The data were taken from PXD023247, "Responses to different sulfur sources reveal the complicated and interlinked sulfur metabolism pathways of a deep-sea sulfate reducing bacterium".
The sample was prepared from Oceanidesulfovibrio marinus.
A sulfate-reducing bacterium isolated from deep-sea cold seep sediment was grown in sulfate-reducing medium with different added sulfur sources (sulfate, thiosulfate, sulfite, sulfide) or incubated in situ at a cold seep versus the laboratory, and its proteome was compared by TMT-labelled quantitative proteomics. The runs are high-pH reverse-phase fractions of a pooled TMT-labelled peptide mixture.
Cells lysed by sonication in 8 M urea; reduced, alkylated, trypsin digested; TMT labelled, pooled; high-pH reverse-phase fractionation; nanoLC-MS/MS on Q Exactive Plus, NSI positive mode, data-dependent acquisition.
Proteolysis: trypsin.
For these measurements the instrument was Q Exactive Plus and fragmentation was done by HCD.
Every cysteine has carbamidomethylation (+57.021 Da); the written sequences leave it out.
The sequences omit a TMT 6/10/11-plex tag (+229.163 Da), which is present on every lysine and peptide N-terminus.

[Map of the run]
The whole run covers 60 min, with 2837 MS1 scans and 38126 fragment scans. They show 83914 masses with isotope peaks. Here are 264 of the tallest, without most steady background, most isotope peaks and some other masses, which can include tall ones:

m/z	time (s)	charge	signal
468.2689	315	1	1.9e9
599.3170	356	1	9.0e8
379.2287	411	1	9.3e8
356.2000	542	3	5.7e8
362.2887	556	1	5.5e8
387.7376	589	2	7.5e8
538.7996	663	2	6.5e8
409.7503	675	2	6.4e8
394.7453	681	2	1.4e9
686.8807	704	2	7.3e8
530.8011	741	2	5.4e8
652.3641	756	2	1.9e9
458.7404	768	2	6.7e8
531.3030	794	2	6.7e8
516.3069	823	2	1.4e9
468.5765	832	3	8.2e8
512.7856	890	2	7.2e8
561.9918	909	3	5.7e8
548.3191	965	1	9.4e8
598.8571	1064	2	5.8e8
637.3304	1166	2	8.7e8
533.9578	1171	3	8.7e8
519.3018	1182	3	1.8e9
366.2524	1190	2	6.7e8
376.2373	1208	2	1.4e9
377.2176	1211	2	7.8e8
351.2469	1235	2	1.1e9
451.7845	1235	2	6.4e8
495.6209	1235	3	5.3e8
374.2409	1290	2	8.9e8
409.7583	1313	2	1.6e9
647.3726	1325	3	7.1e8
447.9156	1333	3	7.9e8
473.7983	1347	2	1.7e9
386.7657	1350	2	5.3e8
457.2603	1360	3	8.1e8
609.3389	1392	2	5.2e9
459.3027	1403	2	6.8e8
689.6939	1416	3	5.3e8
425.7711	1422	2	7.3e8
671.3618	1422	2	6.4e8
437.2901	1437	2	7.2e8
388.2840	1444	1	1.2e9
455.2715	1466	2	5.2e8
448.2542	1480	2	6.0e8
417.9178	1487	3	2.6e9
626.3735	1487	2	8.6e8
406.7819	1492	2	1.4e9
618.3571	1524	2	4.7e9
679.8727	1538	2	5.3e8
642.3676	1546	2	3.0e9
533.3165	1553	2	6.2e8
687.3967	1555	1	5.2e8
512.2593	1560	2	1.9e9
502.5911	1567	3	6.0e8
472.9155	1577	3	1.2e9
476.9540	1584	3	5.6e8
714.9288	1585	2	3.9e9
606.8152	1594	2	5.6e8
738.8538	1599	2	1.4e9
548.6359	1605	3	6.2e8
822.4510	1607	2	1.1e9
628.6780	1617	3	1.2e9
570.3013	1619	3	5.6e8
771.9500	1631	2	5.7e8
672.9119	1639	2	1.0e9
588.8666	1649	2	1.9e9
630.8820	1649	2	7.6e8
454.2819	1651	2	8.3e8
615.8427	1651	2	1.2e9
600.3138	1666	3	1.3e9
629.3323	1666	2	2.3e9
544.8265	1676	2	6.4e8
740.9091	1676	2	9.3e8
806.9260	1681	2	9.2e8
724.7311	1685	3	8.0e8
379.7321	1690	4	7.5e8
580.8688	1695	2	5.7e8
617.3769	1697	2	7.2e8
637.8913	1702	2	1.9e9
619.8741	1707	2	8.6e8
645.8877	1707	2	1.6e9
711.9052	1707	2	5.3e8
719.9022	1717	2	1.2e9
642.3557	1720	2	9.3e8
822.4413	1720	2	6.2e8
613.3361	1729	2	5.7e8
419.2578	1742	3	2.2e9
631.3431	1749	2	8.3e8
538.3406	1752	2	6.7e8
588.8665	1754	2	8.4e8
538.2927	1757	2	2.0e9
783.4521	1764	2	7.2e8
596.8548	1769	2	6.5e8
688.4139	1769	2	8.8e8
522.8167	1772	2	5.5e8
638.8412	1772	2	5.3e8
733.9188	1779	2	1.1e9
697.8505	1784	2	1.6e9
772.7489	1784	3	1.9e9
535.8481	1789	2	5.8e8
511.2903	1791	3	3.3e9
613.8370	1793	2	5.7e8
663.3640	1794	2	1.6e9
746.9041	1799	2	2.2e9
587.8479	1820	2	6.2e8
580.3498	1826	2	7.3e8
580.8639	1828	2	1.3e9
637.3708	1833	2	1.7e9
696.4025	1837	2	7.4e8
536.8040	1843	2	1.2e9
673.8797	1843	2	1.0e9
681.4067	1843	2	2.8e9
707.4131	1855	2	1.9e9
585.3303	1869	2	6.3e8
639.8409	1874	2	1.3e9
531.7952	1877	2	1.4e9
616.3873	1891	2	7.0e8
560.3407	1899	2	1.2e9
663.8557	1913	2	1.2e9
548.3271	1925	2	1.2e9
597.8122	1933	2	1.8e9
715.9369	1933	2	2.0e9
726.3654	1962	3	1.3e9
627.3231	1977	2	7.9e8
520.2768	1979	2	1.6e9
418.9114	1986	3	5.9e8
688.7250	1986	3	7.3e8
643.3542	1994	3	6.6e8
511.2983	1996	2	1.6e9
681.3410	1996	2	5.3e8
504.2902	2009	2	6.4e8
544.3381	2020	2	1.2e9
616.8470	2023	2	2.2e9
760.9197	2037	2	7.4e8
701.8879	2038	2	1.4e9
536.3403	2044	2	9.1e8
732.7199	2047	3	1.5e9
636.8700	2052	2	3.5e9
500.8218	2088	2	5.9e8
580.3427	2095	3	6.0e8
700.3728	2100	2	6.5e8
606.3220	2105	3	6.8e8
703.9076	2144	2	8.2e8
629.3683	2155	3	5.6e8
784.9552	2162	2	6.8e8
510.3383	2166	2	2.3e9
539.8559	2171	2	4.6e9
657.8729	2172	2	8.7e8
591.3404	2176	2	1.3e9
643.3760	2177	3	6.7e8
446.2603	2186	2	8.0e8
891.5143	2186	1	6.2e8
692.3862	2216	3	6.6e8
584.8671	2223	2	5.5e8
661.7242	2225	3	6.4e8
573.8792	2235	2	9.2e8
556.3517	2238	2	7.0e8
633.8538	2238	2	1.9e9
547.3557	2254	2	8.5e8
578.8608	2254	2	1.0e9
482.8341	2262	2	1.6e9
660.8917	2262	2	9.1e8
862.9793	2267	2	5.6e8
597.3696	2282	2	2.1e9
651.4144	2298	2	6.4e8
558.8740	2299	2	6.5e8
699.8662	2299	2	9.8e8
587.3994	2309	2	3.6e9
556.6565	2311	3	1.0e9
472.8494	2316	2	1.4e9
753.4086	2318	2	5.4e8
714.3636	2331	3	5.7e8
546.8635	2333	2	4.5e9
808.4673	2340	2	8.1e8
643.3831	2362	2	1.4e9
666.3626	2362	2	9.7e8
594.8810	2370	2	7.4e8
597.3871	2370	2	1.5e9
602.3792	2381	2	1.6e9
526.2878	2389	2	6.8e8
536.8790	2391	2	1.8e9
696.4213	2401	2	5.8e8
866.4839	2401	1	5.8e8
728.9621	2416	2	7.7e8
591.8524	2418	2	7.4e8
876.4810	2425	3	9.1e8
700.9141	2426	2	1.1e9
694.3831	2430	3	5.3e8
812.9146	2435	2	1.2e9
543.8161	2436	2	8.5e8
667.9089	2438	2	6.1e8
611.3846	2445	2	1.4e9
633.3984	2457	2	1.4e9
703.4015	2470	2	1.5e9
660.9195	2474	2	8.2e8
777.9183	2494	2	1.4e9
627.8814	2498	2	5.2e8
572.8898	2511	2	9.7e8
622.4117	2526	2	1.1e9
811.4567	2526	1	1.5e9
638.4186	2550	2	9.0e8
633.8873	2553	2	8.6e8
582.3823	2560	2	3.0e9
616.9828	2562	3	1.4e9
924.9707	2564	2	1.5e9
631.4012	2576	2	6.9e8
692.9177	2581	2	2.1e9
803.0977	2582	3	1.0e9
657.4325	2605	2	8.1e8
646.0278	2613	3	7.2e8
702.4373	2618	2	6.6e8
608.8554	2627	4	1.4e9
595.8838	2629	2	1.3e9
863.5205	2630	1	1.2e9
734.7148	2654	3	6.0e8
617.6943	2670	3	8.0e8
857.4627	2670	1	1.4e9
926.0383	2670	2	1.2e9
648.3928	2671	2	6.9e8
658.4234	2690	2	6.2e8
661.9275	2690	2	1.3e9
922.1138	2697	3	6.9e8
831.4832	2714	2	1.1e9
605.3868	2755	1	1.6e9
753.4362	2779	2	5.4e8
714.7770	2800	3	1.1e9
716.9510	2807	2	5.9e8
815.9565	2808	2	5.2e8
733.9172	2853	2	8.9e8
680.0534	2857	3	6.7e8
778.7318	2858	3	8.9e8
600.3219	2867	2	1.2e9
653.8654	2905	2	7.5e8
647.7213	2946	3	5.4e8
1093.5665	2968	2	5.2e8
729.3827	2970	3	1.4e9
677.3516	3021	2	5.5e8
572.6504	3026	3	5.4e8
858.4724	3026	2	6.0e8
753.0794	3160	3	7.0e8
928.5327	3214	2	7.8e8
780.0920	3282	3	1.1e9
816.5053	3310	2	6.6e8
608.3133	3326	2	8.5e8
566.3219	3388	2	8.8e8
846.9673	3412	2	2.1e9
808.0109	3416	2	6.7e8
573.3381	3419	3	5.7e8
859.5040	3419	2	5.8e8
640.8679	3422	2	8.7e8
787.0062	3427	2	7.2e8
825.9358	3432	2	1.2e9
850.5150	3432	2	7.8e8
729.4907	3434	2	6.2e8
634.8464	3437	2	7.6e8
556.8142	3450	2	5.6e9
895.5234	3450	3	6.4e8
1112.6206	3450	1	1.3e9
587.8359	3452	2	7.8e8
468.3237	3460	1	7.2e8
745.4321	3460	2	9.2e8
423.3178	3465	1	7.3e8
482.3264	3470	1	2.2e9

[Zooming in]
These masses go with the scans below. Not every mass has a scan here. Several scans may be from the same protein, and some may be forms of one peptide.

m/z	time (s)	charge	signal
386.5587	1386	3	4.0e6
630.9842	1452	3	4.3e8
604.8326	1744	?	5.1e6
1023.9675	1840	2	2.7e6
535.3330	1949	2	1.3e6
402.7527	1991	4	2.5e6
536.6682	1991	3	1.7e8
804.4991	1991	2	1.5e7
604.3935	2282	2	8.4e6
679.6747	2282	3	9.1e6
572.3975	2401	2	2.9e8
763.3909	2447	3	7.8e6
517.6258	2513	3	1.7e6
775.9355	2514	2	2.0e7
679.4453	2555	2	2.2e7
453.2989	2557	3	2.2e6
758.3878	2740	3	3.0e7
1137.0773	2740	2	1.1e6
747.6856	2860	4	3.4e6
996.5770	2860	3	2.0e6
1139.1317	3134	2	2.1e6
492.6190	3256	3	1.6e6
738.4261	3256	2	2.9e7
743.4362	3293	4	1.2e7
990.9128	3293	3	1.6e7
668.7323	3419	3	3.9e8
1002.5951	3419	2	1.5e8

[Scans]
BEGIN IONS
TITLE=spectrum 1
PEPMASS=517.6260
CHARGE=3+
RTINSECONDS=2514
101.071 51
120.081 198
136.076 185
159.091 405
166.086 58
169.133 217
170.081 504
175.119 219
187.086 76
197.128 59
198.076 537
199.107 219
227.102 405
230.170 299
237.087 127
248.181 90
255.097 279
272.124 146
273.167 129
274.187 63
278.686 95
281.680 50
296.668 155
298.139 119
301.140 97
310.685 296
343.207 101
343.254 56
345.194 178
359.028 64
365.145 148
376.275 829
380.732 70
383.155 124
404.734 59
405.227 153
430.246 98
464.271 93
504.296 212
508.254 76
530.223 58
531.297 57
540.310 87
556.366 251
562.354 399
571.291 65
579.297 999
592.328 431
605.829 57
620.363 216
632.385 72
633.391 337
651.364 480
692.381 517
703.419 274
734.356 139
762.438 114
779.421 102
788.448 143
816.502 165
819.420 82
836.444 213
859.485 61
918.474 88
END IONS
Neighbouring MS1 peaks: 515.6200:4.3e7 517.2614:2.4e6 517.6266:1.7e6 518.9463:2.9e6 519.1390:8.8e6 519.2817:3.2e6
Putative peptide: AYDIPEAWK
ID confidence: 99%
From: Glutamate synthase (DQK91_01375, A0A6P1ZLE9)
Peak labels:
ion	m/z
y1	376.275
y2	562.354
y2++	281.680
y3	633.391
y4	762.438
y5	859.485
y5++	430.246
b2	464.271
b3	579.297
b4	692.381
b6	918.474
y2-NH3++	273.167
int PEA	298.139
Imm-Y	136.076
Imm-W	159.091
cleaved tag	230.170

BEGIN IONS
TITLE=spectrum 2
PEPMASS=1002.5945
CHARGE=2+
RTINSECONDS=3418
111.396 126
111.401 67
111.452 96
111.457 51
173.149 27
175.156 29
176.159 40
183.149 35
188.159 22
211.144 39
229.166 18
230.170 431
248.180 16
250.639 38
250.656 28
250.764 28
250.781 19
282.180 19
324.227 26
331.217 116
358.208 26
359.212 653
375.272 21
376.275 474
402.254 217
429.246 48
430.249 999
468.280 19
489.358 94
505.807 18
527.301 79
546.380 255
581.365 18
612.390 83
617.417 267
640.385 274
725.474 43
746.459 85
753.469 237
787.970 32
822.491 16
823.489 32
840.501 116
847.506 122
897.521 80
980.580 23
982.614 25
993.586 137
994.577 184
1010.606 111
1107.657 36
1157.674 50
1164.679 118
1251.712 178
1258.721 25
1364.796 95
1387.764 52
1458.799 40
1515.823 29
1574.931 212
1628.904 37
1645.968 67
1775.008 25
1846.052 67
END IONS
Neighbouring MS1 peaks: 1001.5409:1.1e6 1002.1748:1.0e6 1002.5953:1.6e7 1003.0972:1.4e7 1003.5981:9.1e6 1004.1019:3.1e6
Putative peptide: EAPILSGIFTEAGLK
ID confidence: 99%
From: Glutamate synthase (DQK91_01375, A0A6P1ZLE9)
Peak labels:
ion	m/z
y1	376.275
y2	489.358
y3	546.380
y4	617.417
y5	746.459
y6	847.506
y7	994.577
y8	1107.657
y9	1164.679
y10	1251.712
y11	1364.796
y13	1574.931
y13++	787.970
y14	1645.968
y14++	823.489
b1	359.212
b2	430.249
b3	527.301
b4	640.385
b5	753.469
b6	840.501
b7	897.521
b8	1010.606
b9	1157.674
b10	1258.721
b11	1387.764
b12	1458.799
b13	1515.823
b14	1628.904
b6-H2O	822.491
a1	331.217
a2	402.254
a4	612.390
a5	725.474
a8	982.614
prec-H2O++	993.586
int PI-CO	183.149
int PI	211.144
int API	282.180
int PIL	324.227
int PILSG	468.280
int PILSGI	581.365
cleaved tag	230.170

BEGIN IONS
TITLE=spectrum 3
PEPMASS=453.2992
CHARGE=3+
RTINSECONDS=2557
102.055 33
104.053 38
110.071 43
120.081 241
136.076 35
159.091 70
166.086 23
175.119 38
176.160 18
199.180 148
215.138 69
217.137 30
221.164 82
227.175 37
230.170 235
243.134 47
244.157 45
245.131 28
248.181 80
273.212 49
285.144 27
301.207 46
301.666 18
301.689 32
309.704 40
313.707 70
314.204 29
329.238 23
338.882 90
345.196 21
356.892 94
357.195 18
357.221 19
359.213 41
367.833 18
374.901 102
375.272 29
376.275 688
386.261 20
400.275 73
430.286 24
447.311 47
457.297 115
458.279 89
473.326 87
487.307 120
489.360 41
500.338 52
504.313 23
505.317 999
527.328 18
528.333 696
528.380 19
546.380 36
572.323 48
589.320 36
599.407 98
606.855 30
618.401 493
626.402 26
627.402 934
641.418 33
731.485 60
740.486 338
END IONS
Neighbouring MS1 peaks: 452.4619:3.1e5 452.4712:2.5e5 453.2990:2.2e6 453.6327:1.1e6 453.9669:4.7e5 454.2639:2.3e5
Putative peptide: AVGAVLLEK
ID confidence: 99%
From: Peptidase M48 (E8L03_08090, A0ABX6NH11)
Peak labels:
ion	m/z
y1	376.275
y2	505.317
y3	618.401
y3++	309.704
y4	731.485
b1	301.207
b2	400.275
b3	457.297
b4	528.333
b5	627.402
b6	740.486
y2-H2O	487.307
y2-H2O++	244.157
a1	273.212
a4	500.338
a5	599.407
int LL-CO	199.180
int LE-CO	215.138
int LL	227.175
int LE	243.134
Imm-E	102.055
cleaved tag	230.170

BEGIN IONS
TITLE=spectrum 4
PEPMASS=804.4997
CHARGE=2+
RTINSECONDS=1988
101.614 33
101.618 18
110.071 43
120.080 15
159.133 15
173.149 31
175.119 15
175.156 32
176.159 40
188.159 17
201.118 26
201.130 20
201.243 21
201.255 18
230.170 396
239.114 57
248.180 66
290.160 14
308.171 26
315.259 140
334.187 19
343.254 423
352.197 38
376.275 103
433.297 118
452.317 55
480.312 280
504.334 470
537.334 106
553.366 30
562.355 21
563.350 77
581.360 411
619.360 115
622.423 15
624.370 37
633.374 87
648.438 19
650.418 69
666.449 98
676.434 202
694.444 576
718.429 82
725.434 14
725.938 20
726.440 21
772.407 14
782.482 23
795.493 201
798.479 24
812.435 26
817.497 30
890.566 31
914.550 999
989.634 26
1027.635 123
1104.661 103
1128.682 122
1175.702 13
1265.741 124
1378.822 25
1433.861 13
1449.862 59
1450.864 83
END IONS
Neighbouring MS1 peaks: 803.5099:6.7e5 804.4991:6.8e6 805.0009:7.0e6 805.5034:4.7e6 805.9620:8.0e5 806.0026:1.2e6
Putative peptide: LHTIPVVDAGK
ID confidence: 99%
From: CBS domain-containing protein (DQK91_06750, A0A6P1ZIB9)
Peak labels:
ion	m/z
y1	376.275
y2	433.297
y3	504.334
y4	619.360
y5	718.429
y6	817.497
y7	914.550
y8	1027.635
y9	1128.682
y10	1265.741
y10++	633.374
b1	343.254
b2	480.312
b3	581.360
b4	694.444
b6	890.566
b7	989.634
b8	1104.661
b9	1175.702
y10-H2O++	624.370
b3-H2O	563.350
b4-H2O	676.434
a1	315.259
a2	452.317
a3	553.366
a4	666.449
prec-H2O++	795.493
int HT	239.114
int HTI-H2O	334.187
int HTI	352.197
Imm-H	110.071
cleaved tag	230.170

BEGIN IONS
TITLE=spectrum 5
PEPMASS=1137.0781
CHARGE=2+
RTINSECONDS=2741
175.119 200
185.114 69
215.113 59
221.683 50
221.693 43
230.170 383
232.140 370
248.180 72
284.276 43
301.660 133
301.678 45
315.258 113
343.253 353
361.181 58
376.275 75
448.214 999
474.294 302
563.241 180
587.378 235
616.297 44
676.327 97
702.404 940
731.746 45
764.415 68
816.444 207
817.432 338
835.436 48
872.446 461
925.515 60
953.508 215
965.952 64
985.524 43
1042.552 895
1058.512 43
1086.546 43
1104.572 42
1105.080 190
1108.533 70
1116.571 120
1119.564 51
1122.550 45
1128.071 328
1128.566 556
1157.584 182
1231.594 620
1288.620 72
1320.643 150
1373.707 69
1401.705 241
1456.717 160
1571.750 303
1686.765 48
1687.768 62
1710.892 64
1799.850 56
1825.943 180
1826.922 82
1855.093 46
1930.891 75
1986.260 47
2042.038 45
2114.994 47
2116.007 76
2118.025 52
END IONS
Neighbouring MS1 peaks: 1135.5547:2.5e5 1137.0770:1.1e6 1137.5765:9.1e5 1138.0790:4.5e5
Putative peptide: LMLDNHYN(deam)GLPVIDSEGR
ID confidence: 99%
From: CBS domain-containing protein (DQK91_06750, A0A6P1ZIB9)
Peak labels:
ion	m/z
y1	175.119
y2	232.140
y3	361.181
y4	448.214
y5	563.241
y6	676.327
y8	872.446
y9	985.524
y10	1042.552
y11	1157.584
y12	1320.643
y14	1571.750
y15	1686.765
y16	1799.850
y17	1930.891
y17++	965.952
b1	343.253
b2	474.294
b3	587.378
b4	702.404
b5	816.444
b6	953.508
b7	1116.571
b8	1231.594
b9	1288.620
b10	1401.705
b13	1710.892
b14	1825.943
y2-NH3	215.113
a1	315.258
a6	925.515
a10	1373.707
prec-H2O++	1128.071
prec-NH3++	1128.566
cleaved tag	230.170
y15 isotope	1687.768

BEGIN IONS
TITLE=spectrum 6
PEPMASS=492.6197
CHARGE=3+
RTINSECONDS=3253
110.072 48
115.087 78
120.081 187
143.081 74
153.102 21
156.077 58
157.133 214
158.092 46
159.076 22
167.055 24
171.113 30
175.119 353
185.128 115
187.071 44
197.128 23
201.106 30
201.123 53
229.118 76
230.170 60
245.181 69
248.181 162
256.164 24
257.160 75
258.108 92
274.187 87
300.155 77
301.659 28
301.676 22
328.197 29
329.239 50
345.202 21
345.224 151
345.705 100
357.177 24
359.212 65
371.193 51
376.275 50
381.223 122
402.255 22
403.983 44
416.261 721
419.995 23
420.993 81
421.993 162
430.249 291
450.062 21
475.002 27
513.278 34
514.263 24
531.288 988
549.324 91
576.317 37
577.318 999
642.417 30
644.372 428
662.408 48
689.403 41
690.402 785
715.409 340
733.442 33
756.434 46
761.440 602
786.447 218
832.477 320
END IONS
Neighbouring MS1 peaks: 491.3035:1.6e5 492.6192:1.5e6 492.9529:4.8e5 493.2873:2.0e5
Putative peptide: EAFLAALDAAVR
ID confidence: 99%
From: ATP-binding cassette domain-containing protein (E8L03_09030, A0ABX6NEN2)
Peak labels:
ion	m/z
y1	175.119
y2	274.187
y3	345.224
y4	416.261
y5	531.288
y6	644.372
y7	715.409
y8	786.447
b1	359.212
b2	430.249
b3	577.318
b4	690.402
b5	761.440
b6	832.477
y1-NH3	158.092
y2-NH3	257.160
y3-NH3	328.197
y5-H2O	513.278
y5-NH3	514.263
a2	402.255
a3	549.324
a4	662.408
a5	733.442
int AA-CO	115.087
int AA	143.081
int LA-CO	157.133
int DA-CO	159.076
int AV	171.113
int LA	185.128
int DA	187.071
int LD-CO	201.123
int LD	229.118
int LAA	256.164
int DAA	258.108
int ALD	300.155
int DAAV	357.177
int AALD	371.193
Imm-F	120.081
cleaved tag	230.170

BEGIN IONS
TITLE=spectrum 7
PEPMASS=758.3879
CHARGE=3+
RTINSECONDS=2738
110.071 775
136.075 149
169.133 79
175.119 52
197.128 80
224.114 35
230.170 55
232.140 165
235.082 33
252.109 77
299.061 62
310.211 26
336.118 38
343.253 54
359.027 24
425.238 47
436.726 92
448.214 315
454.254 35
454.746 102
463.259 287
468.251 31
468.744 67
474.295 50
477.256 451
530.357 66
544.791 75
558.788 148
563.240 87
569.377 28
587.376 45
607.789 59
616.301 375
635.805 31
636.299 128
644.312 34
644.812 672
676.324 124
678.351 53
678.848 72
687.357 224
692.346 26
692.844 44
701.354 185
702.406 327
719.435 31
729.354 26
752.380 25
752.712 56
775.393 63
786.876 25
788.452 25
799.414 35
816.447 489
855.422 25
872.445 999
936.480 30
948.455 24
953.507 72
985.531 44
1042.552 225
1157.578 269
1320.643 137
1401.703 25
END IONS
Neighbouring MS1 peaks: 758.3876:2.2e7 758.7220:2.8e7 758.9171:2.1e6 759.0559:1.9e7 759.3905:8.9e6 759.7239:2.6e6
The same neutral mass as scan 5, at another charge and at about the same time. Recurring here: scan 5's y4, y5, y6, y8, y9, y10, y11 and y12.
Putative peptide: LMLDNHYN(deam)GLPVIDSEGR
ID confidence: 99%
From: CBS domain-containing protein (DQK91_06750, A0A6P1ZIB9)
Peak labels:
ion	m/z
y1	175.119
y2	232.140
y4	448.214
y5	563.240
y6	676.324
y7	775.393
y8	872.445
y8++	436.726
y9	985.531
y10	1042.552
y11	1157.578
y12	1320.643
y13++	729.354
b1	343.253
b2	474.295
b3	587.376
b4	702.406
b5	816.447
b6	953.507
b6++	477.256
b7++	558.788
b8++	616.301
b9++	644.812
b10	1401.703
b10++	701.354
b12++	799.414
y8-NH3	855.422
b6-NH3	936.480
b6-H2O++	468.251
b6-NH3++	468.744
b8-NH3++	607.789
b9-H2O++	635.805
b9-NH3++	636.299
b10-H2O++	692.346
b10-NH3++	692.844
a5	788.452
prec-H2O+++	752.380
prec-NH3+++	752.712
int PV-CO	169.133
int PV	197.128
int NH-CO	224.114
int NH	252.109
int LPV	310.211
int YN(deam)G	336.118
int PVID	425.238
Imm-H	110.071
Imm-Y	136.075
cleaved tag	230.170

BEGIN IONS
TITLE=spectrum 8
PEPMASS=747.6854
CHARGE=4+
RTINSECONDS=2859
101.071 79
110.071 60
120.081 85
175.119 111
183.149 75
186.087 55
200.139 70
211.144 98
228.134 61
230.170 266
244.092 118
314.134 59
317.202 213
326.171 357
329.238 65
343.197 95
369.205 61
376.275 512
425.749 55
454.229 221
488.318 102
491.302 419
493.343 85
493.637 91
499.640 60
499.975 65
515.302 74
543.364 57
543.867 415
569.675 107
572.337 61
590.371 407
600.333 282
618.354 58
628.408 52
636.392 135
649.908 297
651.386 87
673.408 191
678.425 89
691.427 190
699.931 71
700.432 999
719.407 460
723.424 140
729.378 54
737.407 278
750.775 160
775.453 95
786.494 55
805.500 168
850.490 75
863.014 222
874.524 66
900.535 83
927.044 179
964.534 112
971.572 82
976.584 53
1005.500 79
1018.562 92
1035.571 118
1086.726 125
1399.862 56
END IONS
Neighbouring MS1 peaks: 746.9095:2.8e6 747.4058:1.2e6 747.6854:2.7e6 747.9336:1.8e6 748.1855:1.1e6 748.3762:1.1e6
Putative peptide: KVVTVTPDTPLDQVANLM(ox)VDK via the M+1 peak
ID confidence: 99%
From: CBS domain-containing protein (DQK91_06750, A0A6P1ZIB9)
Peak labels:
ion	m/z
y1	376.275
y2	491.302
y3	590.371
y4	737.407
y4++	369.205
y5	850.490
y5++	425.749
y6	964.534
y7	1035.571
b5++	493.343
b6	1086.726
b6++	543.867
b8++	649.908
b9	1399.862
b9++	700.432
b11++	805.500
b12++	863.014
b13++	927.044
b14++	976.584
y4-CH4SO	673.408
y5-CH4SO	786.494
y6-CH4SO	900.535
y7-CH4SO	971.572
b9-H2O++	691.427
int PL-CO	183.149
int AN	186.087
int QV-CO	200.139
int PL	211.144
int QV	228.134
int DQ	244.092
int TPD	314.134
int PLD	326.171
int PLDQ	454.229
Imm-Q	101.071
cleaved tag	230.170

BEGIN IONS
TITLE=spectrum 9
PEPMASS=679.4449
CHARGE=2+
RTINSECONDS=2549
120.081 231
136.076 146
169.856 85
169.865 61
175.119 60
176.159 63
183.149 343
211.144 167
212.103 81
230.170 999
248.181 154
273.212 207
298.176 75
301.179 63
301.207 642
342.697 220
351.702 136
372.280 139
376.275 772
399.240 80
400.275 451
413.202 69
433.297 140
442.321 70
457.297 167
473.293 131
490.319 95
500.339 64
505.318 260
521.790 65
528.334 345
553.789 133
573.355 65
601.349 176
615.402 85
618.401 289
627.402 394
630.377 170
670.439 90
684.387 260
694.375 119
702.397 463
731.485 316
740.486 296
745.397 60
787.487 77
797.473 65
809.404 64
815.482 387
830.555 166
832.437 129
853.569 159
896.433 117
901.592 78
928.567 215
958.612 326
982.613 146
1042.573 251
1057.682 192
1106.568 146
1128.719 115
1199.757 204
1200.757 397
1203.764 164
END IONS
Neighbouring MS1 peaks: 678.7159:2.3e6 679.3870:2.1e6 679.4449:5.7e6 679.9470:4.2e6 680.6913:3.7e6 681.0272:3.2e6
The same neutral mass as scan 3, at another charge and at about the same time. Recurring here: scan 3's b3, b4, b5, b6, y1, y2, y3 and y4.
Putative peptide: AVGAVLLEK
ID confidence: 99%
From: Peptidase M48 (E8L03_08090, A0ABX6NH11)
Peak labels:
ion	m/z
y1	376.275
y2	505.318
y3	618.401
y4	731.485
y5	830.555
y6	901.592
y7	958.612
y8	1057.682
b1	301.207
b2	400.275
b3	457.297
b4	528.334
b5	627.402
b6	740.486
b7	853.569
b8	982.613
a1	273.212
a2	372.280
a4	500.339
prec-H2O++	670.439
cleaved tag	230.170
Likely co-fragmented peptide: GSVQTIIPLSDGGGM(ox)K (3+, m/z 678.72): b3 473.293, b4 601.349, y5 694.375, b5 702.397, y6 809.404, b6 815.482, y7 896.433, b7 928.567, y9 1106.568

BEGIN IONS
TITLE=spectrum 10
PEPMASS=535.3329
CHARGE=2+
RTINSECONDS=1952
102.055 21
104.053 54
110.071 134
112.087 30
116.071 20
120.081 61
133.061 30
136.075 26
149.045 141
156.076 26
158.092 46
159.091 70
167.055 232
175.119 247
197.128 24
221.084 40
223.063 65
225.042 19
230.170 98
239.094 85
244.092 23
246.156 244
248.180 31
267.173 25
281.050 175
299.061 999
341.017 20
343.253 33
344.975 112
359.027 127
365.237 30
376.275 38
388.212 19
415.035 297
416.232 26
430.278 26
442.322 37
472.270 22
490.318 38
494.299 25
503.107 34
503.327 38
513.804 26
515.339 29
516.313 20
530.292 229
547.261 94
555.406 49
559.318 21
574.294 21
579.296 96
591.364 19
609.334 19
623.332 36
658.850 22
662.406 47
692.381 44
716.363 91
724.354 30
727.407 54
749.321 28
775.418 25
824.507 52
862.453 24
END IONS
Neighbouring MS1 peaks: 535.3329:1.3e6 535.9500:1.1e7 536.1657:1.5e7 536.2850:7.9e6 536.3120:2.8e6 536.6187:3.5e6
Putative peptide: IVLPGDAR
ID confidence: 45%
From: CRISPR-associated helicase Cas3 (cas3, A0ABX6NE34), if the peptide is right
Peak labels:
ion	m/z
y1	175.119
y2	246.156
y7	727.407
b1	343.253
b2	442.322
b3	555.406
b6	824.507
y1-NH3	158.092
Imm-R-NH3	112.087
cleaved tag	230.170

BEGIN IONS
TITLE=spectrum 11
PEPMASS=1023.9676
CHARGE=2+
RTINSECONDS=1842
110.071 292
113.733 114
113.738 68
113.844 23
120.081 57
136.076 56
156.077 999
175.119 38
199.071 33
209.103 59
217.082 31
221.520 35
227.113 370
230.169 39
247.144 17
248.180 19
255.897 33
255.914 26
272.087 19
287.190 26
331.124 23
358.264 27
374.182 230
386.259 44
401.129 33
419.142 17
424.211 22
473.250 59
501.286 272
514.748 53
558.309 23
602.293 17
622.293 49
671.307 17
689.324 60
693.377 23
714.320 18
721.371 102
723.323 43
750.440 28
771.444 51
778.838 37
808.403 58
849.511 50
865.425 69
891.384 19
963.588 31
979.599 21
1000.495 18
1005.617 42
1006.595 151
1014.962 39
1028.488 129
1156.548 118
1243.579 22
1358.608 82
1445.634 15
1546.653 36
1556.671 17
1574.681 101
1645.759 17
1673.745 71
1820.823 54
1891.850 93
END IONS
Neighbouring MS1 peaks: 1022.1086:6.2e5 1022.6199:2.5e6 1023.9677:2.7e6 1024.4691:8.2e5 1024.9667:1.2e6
Putative peptide: GVDGYSGYQSDSEVFAH
ID confidence: 99%
From: Glutamate synthase (DQK91_01375, A0A6P1ZLE9)
Peak labels:
ion	m/z
y1	156.077
y2	227.113
y3	374.182
y4	473.250
y5	602.293
y6	689.324
y8	891.384
y14	1546.653
b1	287.190
b2	386.259
b3	501.286
b4	558.309
b5	721.371
b6	808.403
b7	865.425
b8	1028.488
b9	1156.548
b10	1243.579
b11	1358.608
b12	1445.634
b13	1574.681
b14	1673.745
b15	1820.823
b16	1891.850
y2-H2O	209.103
b13-H2O	1556.671
a2	358.264
a5	693.377
a8	1000.495
a14	1645.759
prec-H2O++	1014.962
int SE-H2O	199.071
int SE	217.082
int VF	247.144
int QSD	331.124
int SDSE	419.142
Imm-H	110.071
Imm-F	120.081
Imm-Y	136.076
cleaved tag	230.169

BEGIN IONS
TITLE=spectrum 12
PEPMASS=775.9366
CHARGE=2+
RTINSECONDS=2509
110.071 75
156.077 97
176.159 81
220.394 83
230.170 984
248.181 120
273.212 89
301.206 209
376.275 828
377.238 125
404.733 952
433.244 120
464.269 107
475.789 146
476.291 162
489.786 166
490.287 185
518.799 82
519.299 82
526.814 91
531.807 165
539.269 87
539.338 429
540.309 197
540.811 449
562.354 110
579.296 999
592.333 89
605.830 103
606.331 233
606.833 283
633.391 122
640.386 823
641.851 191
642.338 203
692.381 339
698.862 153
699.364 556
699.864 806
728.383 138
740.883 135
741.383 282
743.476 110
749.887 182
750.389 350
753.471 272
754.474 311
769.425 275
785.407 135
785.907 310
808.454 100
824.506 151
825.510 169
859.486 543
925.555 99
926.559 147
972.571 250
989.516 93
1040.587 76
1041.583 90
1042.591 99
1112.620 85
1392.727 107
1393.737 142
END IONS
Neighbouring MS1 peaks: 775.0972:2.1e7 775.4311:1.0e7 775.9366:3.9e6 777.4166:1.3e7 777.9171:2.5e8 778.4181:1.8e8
Same neutral mass as scan 1, at another charge and at about the same time. Shared peaks include that scan's b2, b3, b4, y1, y2, y3 and y5.
Putative peptide: AYDIPEAWK
ID confidence: 99%
From: Glutamate synthase (DQK91_01375, A0A6P1ZLE9)
Peak labels:
ion	m/z
y1	376.275
y2	562.354
y3	633.391
y5	859.486
y6	972.571
b1	301.206
b2	464.269
b3	579.296
b4	692.381
b7	989.516
a1	273.212
cleaved tag	230.170

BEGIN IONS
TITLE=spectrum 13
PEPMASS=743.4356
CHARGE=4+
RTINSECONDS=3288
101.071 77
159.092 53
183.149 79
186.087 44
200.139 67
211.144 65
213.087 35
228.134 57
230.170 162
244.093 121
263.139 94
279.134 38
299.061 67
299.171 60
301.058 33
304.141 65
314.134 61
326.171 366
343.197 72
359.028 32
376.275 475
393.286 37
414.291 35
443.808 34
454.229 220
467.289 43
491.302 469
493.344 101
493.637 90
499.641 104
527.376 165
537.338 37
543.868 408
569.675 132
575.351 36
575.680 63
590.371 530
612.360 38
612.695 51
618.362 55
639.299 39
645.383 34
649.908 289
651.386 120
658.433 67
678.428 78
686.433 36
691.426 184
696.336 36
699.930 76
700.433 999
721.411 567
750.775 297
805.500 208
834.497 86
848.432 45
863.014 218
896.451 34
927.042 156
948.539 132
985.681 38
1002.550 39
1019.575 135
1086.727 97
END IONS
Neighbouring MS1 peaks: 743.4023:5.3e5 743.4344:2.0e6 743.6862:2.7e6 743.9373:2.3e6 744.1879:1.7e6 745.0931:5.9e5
Putative peptide: KVVTVTPDTPLDQVANLMVDK
ID confidence: 99%
From: CBS domain-containing protein (DQK91_06750, A0A6P1ZIB9)
Peak labels:
ion	m/z
y1	376.275
y2	491.302
y3	590.371
y4	721.411
y5	834.497
y6	948.539
y7	1019.575
b3++	393.286
b4++	443.808
b5	985.681
b5++	493.344
b6	1086.727
b6++	543.868
b8++	649.908
b9++	700.433
b11++	805.500
b12++	863.014
b13++	927.042
y7-NH3	1002.550
b9-H2O++	691.426
int PL-CO	183.149
int AN	186.087
int QV-CO	200.139
int PL	211.144
int PD	213.087
int QV	228.134
int DQ	244.093
int QVA	299.171
int TPD	314.134
int PLD	326.171
int PLDQ	454.229
int PDTPLD	639.299
Imm-Q	101.071
cleaved tag	230.170

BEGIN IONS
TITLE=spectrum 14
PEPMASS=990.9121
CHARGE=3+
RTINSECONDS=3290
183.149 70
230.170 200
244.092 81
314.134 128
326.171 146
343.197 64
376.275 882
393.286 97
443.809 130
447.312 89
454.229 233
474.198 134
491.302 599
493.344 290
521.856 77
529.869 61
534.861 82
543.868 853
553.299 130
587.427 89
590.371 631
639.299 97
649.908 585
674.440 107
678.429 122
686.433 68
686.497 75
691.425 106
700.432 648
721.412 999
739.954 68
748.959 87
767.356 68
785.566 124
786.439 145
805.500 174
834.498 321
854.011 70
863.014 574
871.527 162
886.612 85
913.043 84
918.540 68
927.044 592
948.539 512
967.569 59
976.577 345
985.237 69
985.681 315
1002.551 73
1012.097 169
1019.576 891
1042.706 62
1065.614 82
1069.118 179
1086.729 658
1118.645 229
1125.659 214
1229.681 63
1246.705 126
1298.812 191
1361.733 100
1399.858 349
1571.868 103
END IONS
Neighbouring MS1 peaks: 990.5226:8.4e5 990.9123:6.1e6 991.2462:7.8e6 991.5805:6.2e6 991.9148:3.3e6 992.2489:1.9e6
Same neutral mass as scan 13, in a different charge state and at about the same time. The peaks in common include that scan's b13++, y1, y2, y3, y4, y5, y6 and y7.
Putative peptide: KVVTVTPDTPLDQVANLMVDK
ID confidence: 99%
From: CBS domain-containing protein (DQK91_06750, A0A6P1ZIB9)
Peak labels:
ion	m/z
y1	376.275
y2	491.302
y3	590.371
y4	721.412
y5	834.498
y6	948.539
y7	1019.576
y8	1118.645
y9	1246.705
y10	1361.733
y12	1571.868
y12++	786.439
b1	587.427
b2	686.497
b3	785.566
b3++	393.286
b4	886.612
b4++	443.809
b5	985.681
b5++	493.344
b6	1086.729
b6++	543.868
b8	1298.812
b8++	649.908
b9	1399.858
b9++	700.432
b10++	748.959
b11++	805.500
b12++	863.014
b13++	927.044
b14++	976.577
b15++	1012.097
b16++	1069.118
b17++	1125.659
y7-NH3	1002.551
y9-NH3	1229.681
b6-H2O++	534.861
b9-H2O++	691.425
b10-H2O++	739.954
b12-H2O++	854.011
b14-H2O++	967.569
prec-NH3+++	985.237
int DQ	244.092
int TPD	314.134
int PLD	326.171
int PLDQ	454.229
int PLDQV	553.299
int PDTPLD	639.299
cleaved tag	230.170

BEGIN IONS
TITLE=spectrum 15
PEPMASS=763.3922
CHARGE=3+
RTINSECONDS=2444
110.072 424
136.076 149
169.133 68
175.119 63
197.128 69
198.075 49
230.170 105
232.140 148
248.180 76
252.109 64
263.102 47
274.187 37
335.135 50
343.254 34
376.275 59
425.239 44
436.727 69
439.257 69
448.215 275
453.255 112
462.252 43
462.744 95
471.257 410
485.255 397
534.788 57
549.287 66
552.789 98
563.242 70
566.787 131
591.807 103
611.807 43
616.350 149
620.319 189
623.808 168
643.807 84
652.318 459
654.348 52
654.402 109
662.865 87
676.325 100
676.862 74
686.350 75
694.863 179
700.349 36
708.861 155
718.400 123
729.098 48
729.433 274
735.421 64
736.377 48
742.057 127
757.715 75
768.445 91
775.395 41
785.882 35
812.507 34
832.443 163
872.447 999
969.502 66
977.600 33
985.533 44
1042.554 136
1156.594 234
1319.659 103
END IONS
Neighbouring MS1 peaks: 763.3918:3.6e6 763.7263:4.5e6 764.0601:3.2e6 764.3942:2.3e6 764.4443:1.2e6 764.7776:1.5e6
Against scan 7, the neutral mass is about 15.01 Da heavier. The peaks in common include that scan's y4, y5, y6, y7, y8, y8++, y9 and y10. Moved by the same mass, divided by the ion's charge: that scan's b8++ to 623.808, b9++ to 652.318, b10++ to 708.861.
Putative peptide: LM(ox)LDNHYNGLPVIDSEGR
ID confidence: 99%
From: CBS domain-containing protein (DQK91_06750, A0A6P1ZIB9)
Peak labels:
ion	m/z
y1	175.119
y2	232.140
y4	448.215
y5	563.242
y6	676.325
y7	775.395
y8	872.447
y8++	436.727
y9	985.533
y10	1042.554
y11	1156.594
y12	1319.659
y14++	785.882
b1	343.254
b4	718.400
b5	832.443
b6	969.502
b6++	485.255
b7++	566.787
b8++	623.808
b9++	652.318
b10++	708.861
b4-CH4SO	654.402
b5-CH4SO	768.445
b9-NH3++	643.807
b10-NH3++	700.349
prec-CH4SO+++	742.057
prec-NH3+++	757.715
int PV-CO	169.133
int PV	197.128
int NH	252.109
int YNG	335.135
int PVID	425.239
Imm-H	110.072
Imm-Y	136.076
cleaved tag	230.170

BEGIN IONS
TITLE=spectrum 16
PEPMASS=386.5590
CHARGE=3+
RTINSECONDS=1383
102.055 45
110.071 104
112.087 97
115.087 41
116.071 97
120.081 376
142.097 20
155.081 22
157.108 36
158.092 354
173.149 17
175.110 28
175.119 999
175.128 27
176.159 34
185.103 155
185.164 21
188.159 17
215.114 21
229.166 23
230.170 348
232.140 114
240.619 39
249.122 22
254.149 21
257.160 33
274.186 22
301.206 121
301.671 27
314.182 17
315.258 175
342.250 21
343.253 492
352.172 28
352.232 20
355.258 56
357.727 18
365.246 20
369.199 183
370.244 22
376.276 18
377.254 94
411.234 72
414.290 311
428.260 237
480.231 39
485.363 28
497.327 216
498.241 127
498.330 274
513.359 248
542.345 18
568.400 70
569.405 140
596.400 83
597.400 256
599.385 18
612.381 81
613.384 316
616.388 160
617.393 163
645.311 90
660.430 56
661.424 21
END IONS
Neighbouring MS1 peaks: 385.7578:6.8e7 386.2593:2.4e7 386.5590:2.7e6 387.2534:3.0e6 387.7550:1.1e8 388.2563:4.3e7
Putative peptide: ALVFEHGR
ID confidence: 99%
From: ATP-binding cassette domain-containing protein (E8L03_09030, A0ABX6NEN2)
Peak labels:
ion	m/z
y1	175.119
y2	232.140
y3	369.199
y3++	185.103
y4	498.241
y5	645.311
b1	301.206
b2	414.290
b3	513.359
b4	660.430
y1-H2O	157.108
y1-NH3	158.092
y2-NH3	215.114
y3-NH3	352.172
y4-H2O	480.231
y4-H2O++	240.619
a3	485.363
Imm-E	102.055
Imm-H	110.071
Imm-R-NH3	112.087
Imm-F	120.081
cleaved tag	230.170

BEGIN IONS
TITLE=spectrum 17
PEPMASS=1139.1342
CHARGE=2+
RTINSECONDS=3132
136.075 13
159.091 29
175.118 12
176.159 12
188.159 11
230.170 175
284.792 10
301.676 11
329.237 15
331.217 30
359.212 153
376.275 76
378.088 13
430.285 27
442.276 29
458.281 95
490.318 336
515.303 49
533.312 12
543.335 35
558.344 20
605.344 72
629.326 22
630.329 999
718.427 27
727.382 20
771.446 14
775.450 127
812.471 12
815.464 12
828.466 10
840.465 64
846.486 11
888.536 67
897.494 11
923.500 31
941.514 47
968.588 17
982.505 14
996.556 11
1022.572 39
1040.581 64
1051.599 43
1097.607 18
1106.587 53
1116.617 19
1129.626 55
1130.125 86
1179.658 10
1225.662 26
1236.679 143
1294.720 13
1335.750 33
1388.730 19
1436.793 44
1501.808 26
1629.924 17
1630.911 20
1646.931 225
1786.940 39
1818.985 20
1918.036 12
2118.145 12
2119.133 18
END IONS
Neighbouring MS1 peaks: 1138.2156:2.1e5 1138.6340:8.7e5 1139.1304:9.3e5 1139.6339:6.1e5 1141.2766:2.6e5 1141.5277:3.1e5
Putative peptide: EVGDPLTVGQYLGLDNK via the M+1 peak
ID confidence: 99%
From: Glutamate synthase (DQK91_01375, A0A6P1ZLE9)
Peak labels:
ion	m/z
y1	376.275
y2	490.318
y3	605.344
y4	718.427
y5	775.450
y6	888.536
y7	1051.599
y8	1179.658
y9	1236.679
y10	1335.750
y11	1436.793
y13	1646.931
y15	1818.985
y16	1918.036
b1	359.212
b2	458.281
b3	515.303
b4	630.329
b5	727.382
b6	840.465
b7	941.514
b8	1040.581
b9	1097.607
b10	1225.662
b11	1388.730
b12	1501.808
b15	1786.940
b7-H2O	923.500
b8-H2O	1022.572
a1	331.217
a2	430.285
a6	812.471
prec-H2O++	1129.626
prec-NH3++	1130.125
Imm-Y	136.075
cleaved tag	230.170

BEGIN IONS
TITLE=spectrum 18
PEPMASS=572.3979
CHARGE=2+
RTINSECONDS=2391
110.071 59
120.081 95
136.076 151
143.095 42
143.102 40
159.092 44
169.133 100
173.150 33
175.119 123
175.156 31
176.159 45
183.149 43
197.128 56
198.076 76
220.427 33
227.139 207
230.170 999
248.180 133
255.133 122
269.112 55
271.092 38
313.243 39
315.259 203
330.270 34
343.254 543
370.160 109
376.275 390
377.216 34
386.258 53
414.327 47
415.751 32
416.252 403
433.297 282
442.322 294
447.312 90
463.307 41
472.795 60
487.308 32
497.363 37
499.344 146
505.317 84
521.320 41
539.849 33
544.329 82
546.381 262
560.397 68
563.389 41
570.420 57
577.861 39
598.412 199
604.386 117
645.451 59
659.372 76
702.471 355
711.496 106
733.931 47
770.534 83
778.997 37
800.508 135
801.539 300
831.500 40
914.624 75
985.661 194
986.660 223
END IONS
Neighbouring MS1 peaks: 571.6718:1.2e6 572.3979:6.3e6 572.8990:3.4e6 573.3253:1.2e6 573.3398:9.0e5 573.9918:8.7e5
Putative peptide: LVGVIGK
ID confidence: 99%
From: CBS domain-containing protein (DQK91_06750, A0A6P1ZIB9)
Peak labels:
ion	m/z
y1	376.275
y2	433.297
y3	546.381
y4	645.451
y5	702.471
y6	801.539
b1	343.254
b2	442.322
b3	499.344
b4	598.412
b5	711.496
a1	315.259
a2	414.327
a4	570.420
prec-H2O++	563.389
cleaved tag	230.170

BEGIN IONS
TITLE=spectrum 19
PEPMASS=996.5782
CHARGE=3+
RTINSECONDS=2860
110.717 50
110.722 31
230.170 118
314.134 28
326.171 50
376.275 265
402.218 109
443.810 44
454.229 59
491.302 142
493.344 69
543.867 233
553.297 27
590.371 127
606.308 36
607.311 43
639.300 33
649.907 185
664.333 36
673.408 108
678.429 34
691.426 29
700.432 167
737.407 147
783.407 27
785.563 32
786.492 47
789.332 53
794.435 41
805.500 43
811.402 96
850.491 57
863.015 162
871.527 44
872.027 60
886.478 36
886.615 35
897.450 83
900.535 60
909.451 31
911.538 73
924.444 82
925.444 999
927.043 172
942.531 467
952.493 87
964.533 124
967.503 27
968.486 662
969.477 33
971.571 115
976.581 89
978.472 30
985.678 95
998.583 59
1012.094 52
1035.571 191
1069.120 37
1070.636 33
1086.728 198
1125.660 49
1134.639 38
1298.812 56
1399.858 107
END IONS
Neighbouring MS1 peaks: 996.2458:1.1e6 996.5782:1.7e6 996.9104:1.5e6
Putative peptide: KVVTVTPDTPLDQVANLM(ox)VDK via the M+1 peak
ID confidence: 99%
From: CBS domain-containing protein (DQK91_06750, A0A6P1ZIB9)
Peak labels:
ion	m/z
y1	376.275
y2	491.302
y3	590.371
y4	737.407
y5	850.491
y6	964.533
y7	1035.571
y8	1134.639
y12++	794.435
b3	785.563
b4	886.615
b4++	443.810
b5	985.678
b5++	493.344
b6	1086.728
b6++	543.867
b8	1298.812
b8++	649.907
b9	1399.858
b9++	700.432
b11++	805.500
b12++	863.015
b13++	927.043
b14++	976.581
b15++	1012.094
b16++	1069.120
b17++	1125.660
y4-CH4SO	673.408
y5-CH4SO	786.492
y6-CH4SO	900.535
y7-CH4SO	971.571
y8-CH4SO	1070.636
b9-H2O++	691.426
int TPD	314.134
int PLD	326.171
int PLDQ	454.229
int PLDQV	553.297
int PDTPLD	639.300
cleaved tag	230.170

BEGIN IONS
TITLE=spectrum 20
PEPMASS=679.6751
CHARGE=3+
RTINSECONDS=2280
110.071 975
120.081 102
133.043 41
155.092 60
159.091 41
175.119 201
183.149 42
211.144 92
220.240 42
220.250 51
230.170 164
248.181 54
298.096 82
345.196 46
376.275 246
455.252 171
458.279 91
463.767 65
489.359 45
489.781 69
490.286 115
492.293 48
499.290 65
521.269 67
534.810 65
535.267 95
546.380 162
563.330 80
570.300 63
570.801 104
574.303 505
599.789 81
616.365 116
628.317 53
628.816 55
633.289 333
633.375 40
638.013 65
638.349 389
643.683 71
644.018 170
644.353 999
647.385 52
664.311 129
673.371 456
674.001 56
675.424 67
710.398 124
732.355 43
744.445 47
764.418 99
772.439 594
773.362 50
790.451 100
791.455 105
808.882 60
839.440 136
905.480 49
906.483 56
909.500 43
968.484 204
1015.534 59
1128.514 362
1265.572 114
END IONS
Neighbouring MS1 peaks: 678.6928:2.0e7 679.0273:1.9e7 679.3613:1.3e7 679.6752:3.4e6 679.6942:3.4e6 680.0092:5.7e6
Putative peptide: TAGDVVHCEEFAAFVR
ID confidence: 99%
From: FAD-binding FR-type domain-containing protein (E8L03_00745, A0ABX6NAA9)
Peak labels:
ion	m/z
y1	175.119
y4	492.293
y5	563.330
y6	710.398
y7	839.440
y8	968.484
y9	1128.514
y10	1265.572
y10++	633.289
y12++	732.355
b4	574.303
b5	673.371
b6	772.439
b7	909.500
b7++	455.252
b8++	535.267
b9++	599.789
b10++	664.311
b12++	773.362
b13++	808.882
a6	744.445
prec-NH3+++	674.001
int HC	298.096
Imm-H	110.071
Imm-F	120.081
Imm-C(cam)	133.043
cleaved tag	230.170

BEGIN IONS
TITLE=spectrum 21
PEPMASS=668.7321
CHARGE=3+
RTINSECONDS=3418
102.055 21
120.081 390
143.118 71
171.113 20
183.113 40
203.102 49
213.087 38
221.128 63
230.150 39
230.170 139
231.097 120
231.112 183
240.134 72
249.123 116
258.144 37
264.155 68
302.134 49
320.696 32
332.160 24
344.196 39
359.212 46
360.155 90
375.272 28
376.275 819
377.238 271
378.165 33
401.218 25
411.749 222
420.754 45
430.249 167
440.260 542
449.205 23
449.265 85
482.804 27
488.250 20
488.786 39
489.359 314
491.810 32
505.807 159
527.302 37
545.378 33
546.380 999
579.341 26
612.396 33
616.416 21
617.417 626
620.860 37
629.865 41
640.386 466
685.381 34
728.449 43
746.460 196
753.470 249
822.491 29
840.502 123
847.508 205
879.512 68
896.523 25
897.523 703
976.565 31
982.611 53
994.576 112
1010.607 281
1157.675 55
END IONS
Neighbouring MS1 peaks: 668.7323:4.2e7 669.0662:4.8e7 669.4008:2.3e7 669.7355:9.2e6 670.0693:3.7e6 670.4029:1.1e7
The same neutral mass as scan 2, in a different charge state and at about the same time. Recurring here: scan 2's b9, y1, y2, y3, y4, y5, y6 and y7.
Putative peptide: EAPILSGIFTEAGLK
ID confidence: 99%
From: Glutamate synthase (DQK91_01375, A0A6P1ZLE9)
Peak labels:
ion	m/z
y1	376.275
y2	489.359
y3	546.380
y4	617.417
y5	746.460
y6	847.508
y7	994.576
b1	359.212
b2	430.249
b3	527.302
b4	640.386
b5	753.470
b6	840.502
b7	897.523
b8	1010.607
b9	1157.675
y5-H2O	728.449
y7-H2O	976.565
y7-H2O++	488.786
b6-H2O	822.491
b7-H2O	879.512
a8	982.611
int GI-CO	143.118
int GI	171.113
int TE-CO	203.102
int TE-H2O	213.087
int FT-CO	221.128
int TE	231.097
int FT-H2O	231.112
int LSG-H2O	240.134
int FT	249.123
int LSG	258.144
int TEA	302.134
int FTE-H2O	360.155
int FTE	378.165
int FTEA	449.205
Imm-E	102.055
Imm-F	120.081
cleaved tag	230.170

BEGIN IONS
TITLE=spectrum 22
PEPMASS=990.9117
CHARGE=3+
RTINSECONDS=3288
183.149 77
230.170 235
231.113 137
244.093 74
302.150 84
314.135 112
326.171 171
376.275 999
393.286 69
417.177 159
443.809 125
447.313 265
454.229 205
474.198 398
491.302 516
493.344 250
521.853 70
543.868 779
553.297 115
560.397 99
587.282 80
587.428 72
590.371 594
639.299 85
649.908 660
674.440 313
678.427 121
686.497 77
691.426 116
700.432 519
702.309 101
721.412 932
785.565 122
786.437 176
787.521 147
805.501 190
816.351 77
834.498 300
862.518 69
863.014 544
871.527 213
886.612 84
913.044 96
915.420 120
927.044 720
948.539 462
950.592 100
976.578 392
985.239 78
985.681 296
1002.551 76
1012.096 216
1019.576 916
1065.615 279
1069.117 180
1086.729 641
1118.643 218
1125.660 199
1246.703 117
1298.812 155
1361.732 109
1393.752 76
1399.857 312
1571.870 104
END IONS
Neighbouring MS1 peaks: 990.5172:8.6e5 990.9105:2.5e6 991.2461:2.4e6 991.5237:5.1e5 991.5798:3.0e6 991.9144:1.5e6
Same neutral mass as scan 13, in a different charge state and at about the same time. The peaks in common include that scan's b13++, y1, y2, y3, y4, y5, y6 and y7.
Putative peptide: KVVTVTPDTPLDQVANLMVDK
ID confidence: 99%
From: CBS domain-containing protein (DQK91_06750, A0A6P1ZIB9)
Peak labels:
ion	m/z
y1	376.275
y2	491.302
y3	590.371
y4	721.412
y5	834.498
y6	948.539
y7	1019.576
y8	1118.643
y9	1246.703
y10	1361.732
y12	1571.870
y12++	786.437
b1	587.428
b2	686.497
b3	785.565
b3++	393.286
b4	886.612
b4++	443.809
b5	985.681
b5++	493.344
b6	1086.729
b6++	543.868
b8	1298.812
b8++	649.908
b9	1399.857
b9++	700.432
b11++	805.501
b12++	863.014
b13++	927.044
b14++	976.578
b15++	1012.096
b16++	1069.117
b17++	1125.660
y7-NH3	1002.551
b9-H2O++	691.426
prec-NH3+++	985.239
int DQ	244.093
int TPD	314.135
int PLD	326.171
int PLDQ	454.229
int PLDQV	553.297
int PDTPLD	639.299
cleaved tag	230.170

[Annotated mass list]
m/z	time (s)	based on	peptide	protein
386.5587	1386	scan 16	ALVFEHGR	ATP-binding cassette domain-containing protein (A0ABX6NEN2)
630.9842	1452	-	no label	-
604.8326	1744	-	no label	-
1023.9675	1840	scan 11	GVDGYSGYQSDSEVFAH	Glutamate synthase (A0A6P1ZLE9)
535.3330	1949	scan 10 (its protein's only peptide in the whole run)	IVLPGDAR (only a guess)	cas3, if the peptide is right (rests on one peptide)
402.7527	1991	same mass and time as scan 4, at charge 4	LHTIPVVDAGK	CBS domain-containing protein (A0A6P1ZIB9)
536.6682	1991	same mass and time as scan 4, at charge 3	LHTIPVVDAGK	CBS domain-containing protein (A0A6P1ZIB9)
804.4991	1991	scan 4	LHTIPVVDAGK	CBS domain-containing protein (A0A6P1ZIB9)
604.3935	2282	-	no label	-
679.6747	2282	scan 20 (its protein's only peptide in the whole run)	TAGDVVHCEEFAAFVR	FAD-binding FR-type domain-containing protein (A0ABX6NAA9) (rests on one peptide)
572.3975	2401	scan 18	LVGVIGK	CBS domain-containing protein (A0A6P1ZIB9)
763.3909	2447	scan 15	LM(ox)LDNHYNGLPVIDSEGR	CBS domain-containing protein (A0A6P1ZIB9)
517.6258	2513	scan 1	AYDIPEAWK	Glutamate synthase (A0A6P1ZLE9)
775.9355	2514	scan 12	AYDIPEAWK	Glutamate synthase (A0A6P1ZLE9)
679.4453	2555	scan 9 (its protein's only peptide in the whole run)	AVGAVLLEK	Peptidase M48 (A0ABX6NH11) (rests on one peptide)
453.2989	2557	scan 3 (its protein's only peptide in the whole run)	AVGAVLLEK	Peptidase M48 (A0ABX6NH11) (rests on one peptide)
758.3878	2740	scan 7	LMLDNHYN(deam)GLPVIDSEGR	CBS domain-containing protein (A0A6P1ZIB9)
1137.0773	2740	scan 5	LMLDNHYN(deam)GLPVIDSEGR	CBS domain-containing protein (A0A6P1ZIB9)
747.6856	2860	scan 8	KVVTVTPDTPLDQVANLM(ox)VDK via the M+1 peak	CBS domain-containing protein (A0A6P1ZIB9)
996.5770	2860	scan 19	KVVTVTPDTPLDQVANLM(ox)VDK via the M+1 peak	CBS domain-containing protein (A0A6P1ZIB9)
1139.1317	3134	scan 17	EVGDPLTVGQYLGLDNK via the M+1 peak	Glutamate synthase (A0A6P1ZLE9)
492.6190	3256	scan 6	EAFLAALDAAVR	ATP-binding cassette domain-containing protein (A0ABX6NEN2)
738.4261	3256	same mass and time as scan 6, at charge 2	EAFLAALDAAVR	ATP-binding cassette domain-containing protein (A0ABX6NEN2)
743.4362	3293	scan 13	KVVTVTPDTPLDQVANLMVDK	CBS domain-containing protein (A0A6P1ZIB9)
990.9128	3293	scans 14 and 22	KVVTVTPDTPLDQVANLMVDK	CBS domain-containing protein (A0A6P1ZIB9)
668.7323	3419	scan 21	EAPILSGIFTEAGLK	Glutamate synthase (A0A6P1ZLE9)
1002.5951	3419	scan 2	EAPILSGIFTEAGLK	Glutamate synthase (A0A6P1ZLE9)

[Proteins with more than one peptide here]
- Scans 1, 2, 11, 12, 17 and 21: 4 peptides of Glutamate synthase (DQK91_01375, A0A6P1ZLE9). These scans cover residues 50-64, 103-111, 153-169 and 223-239 of its 376 residues.
- Scans 4, 5, 7, 8, 13, 14, 15, 18, 19 and 22: 4 peptides of CBS domain-containing protein (DQK91_06750, A0A6P1ZIB9). These scans cover residues 27-44, 101-121 and 123-140 of its 155 residues.
- Scans 6 and 16: 2 peptides of ATP-binding cassette domain-containing protein (E8L03_09030, A0ABX6NEN2). These scans cover residues 235-242 and 470-481 of its 526 residues.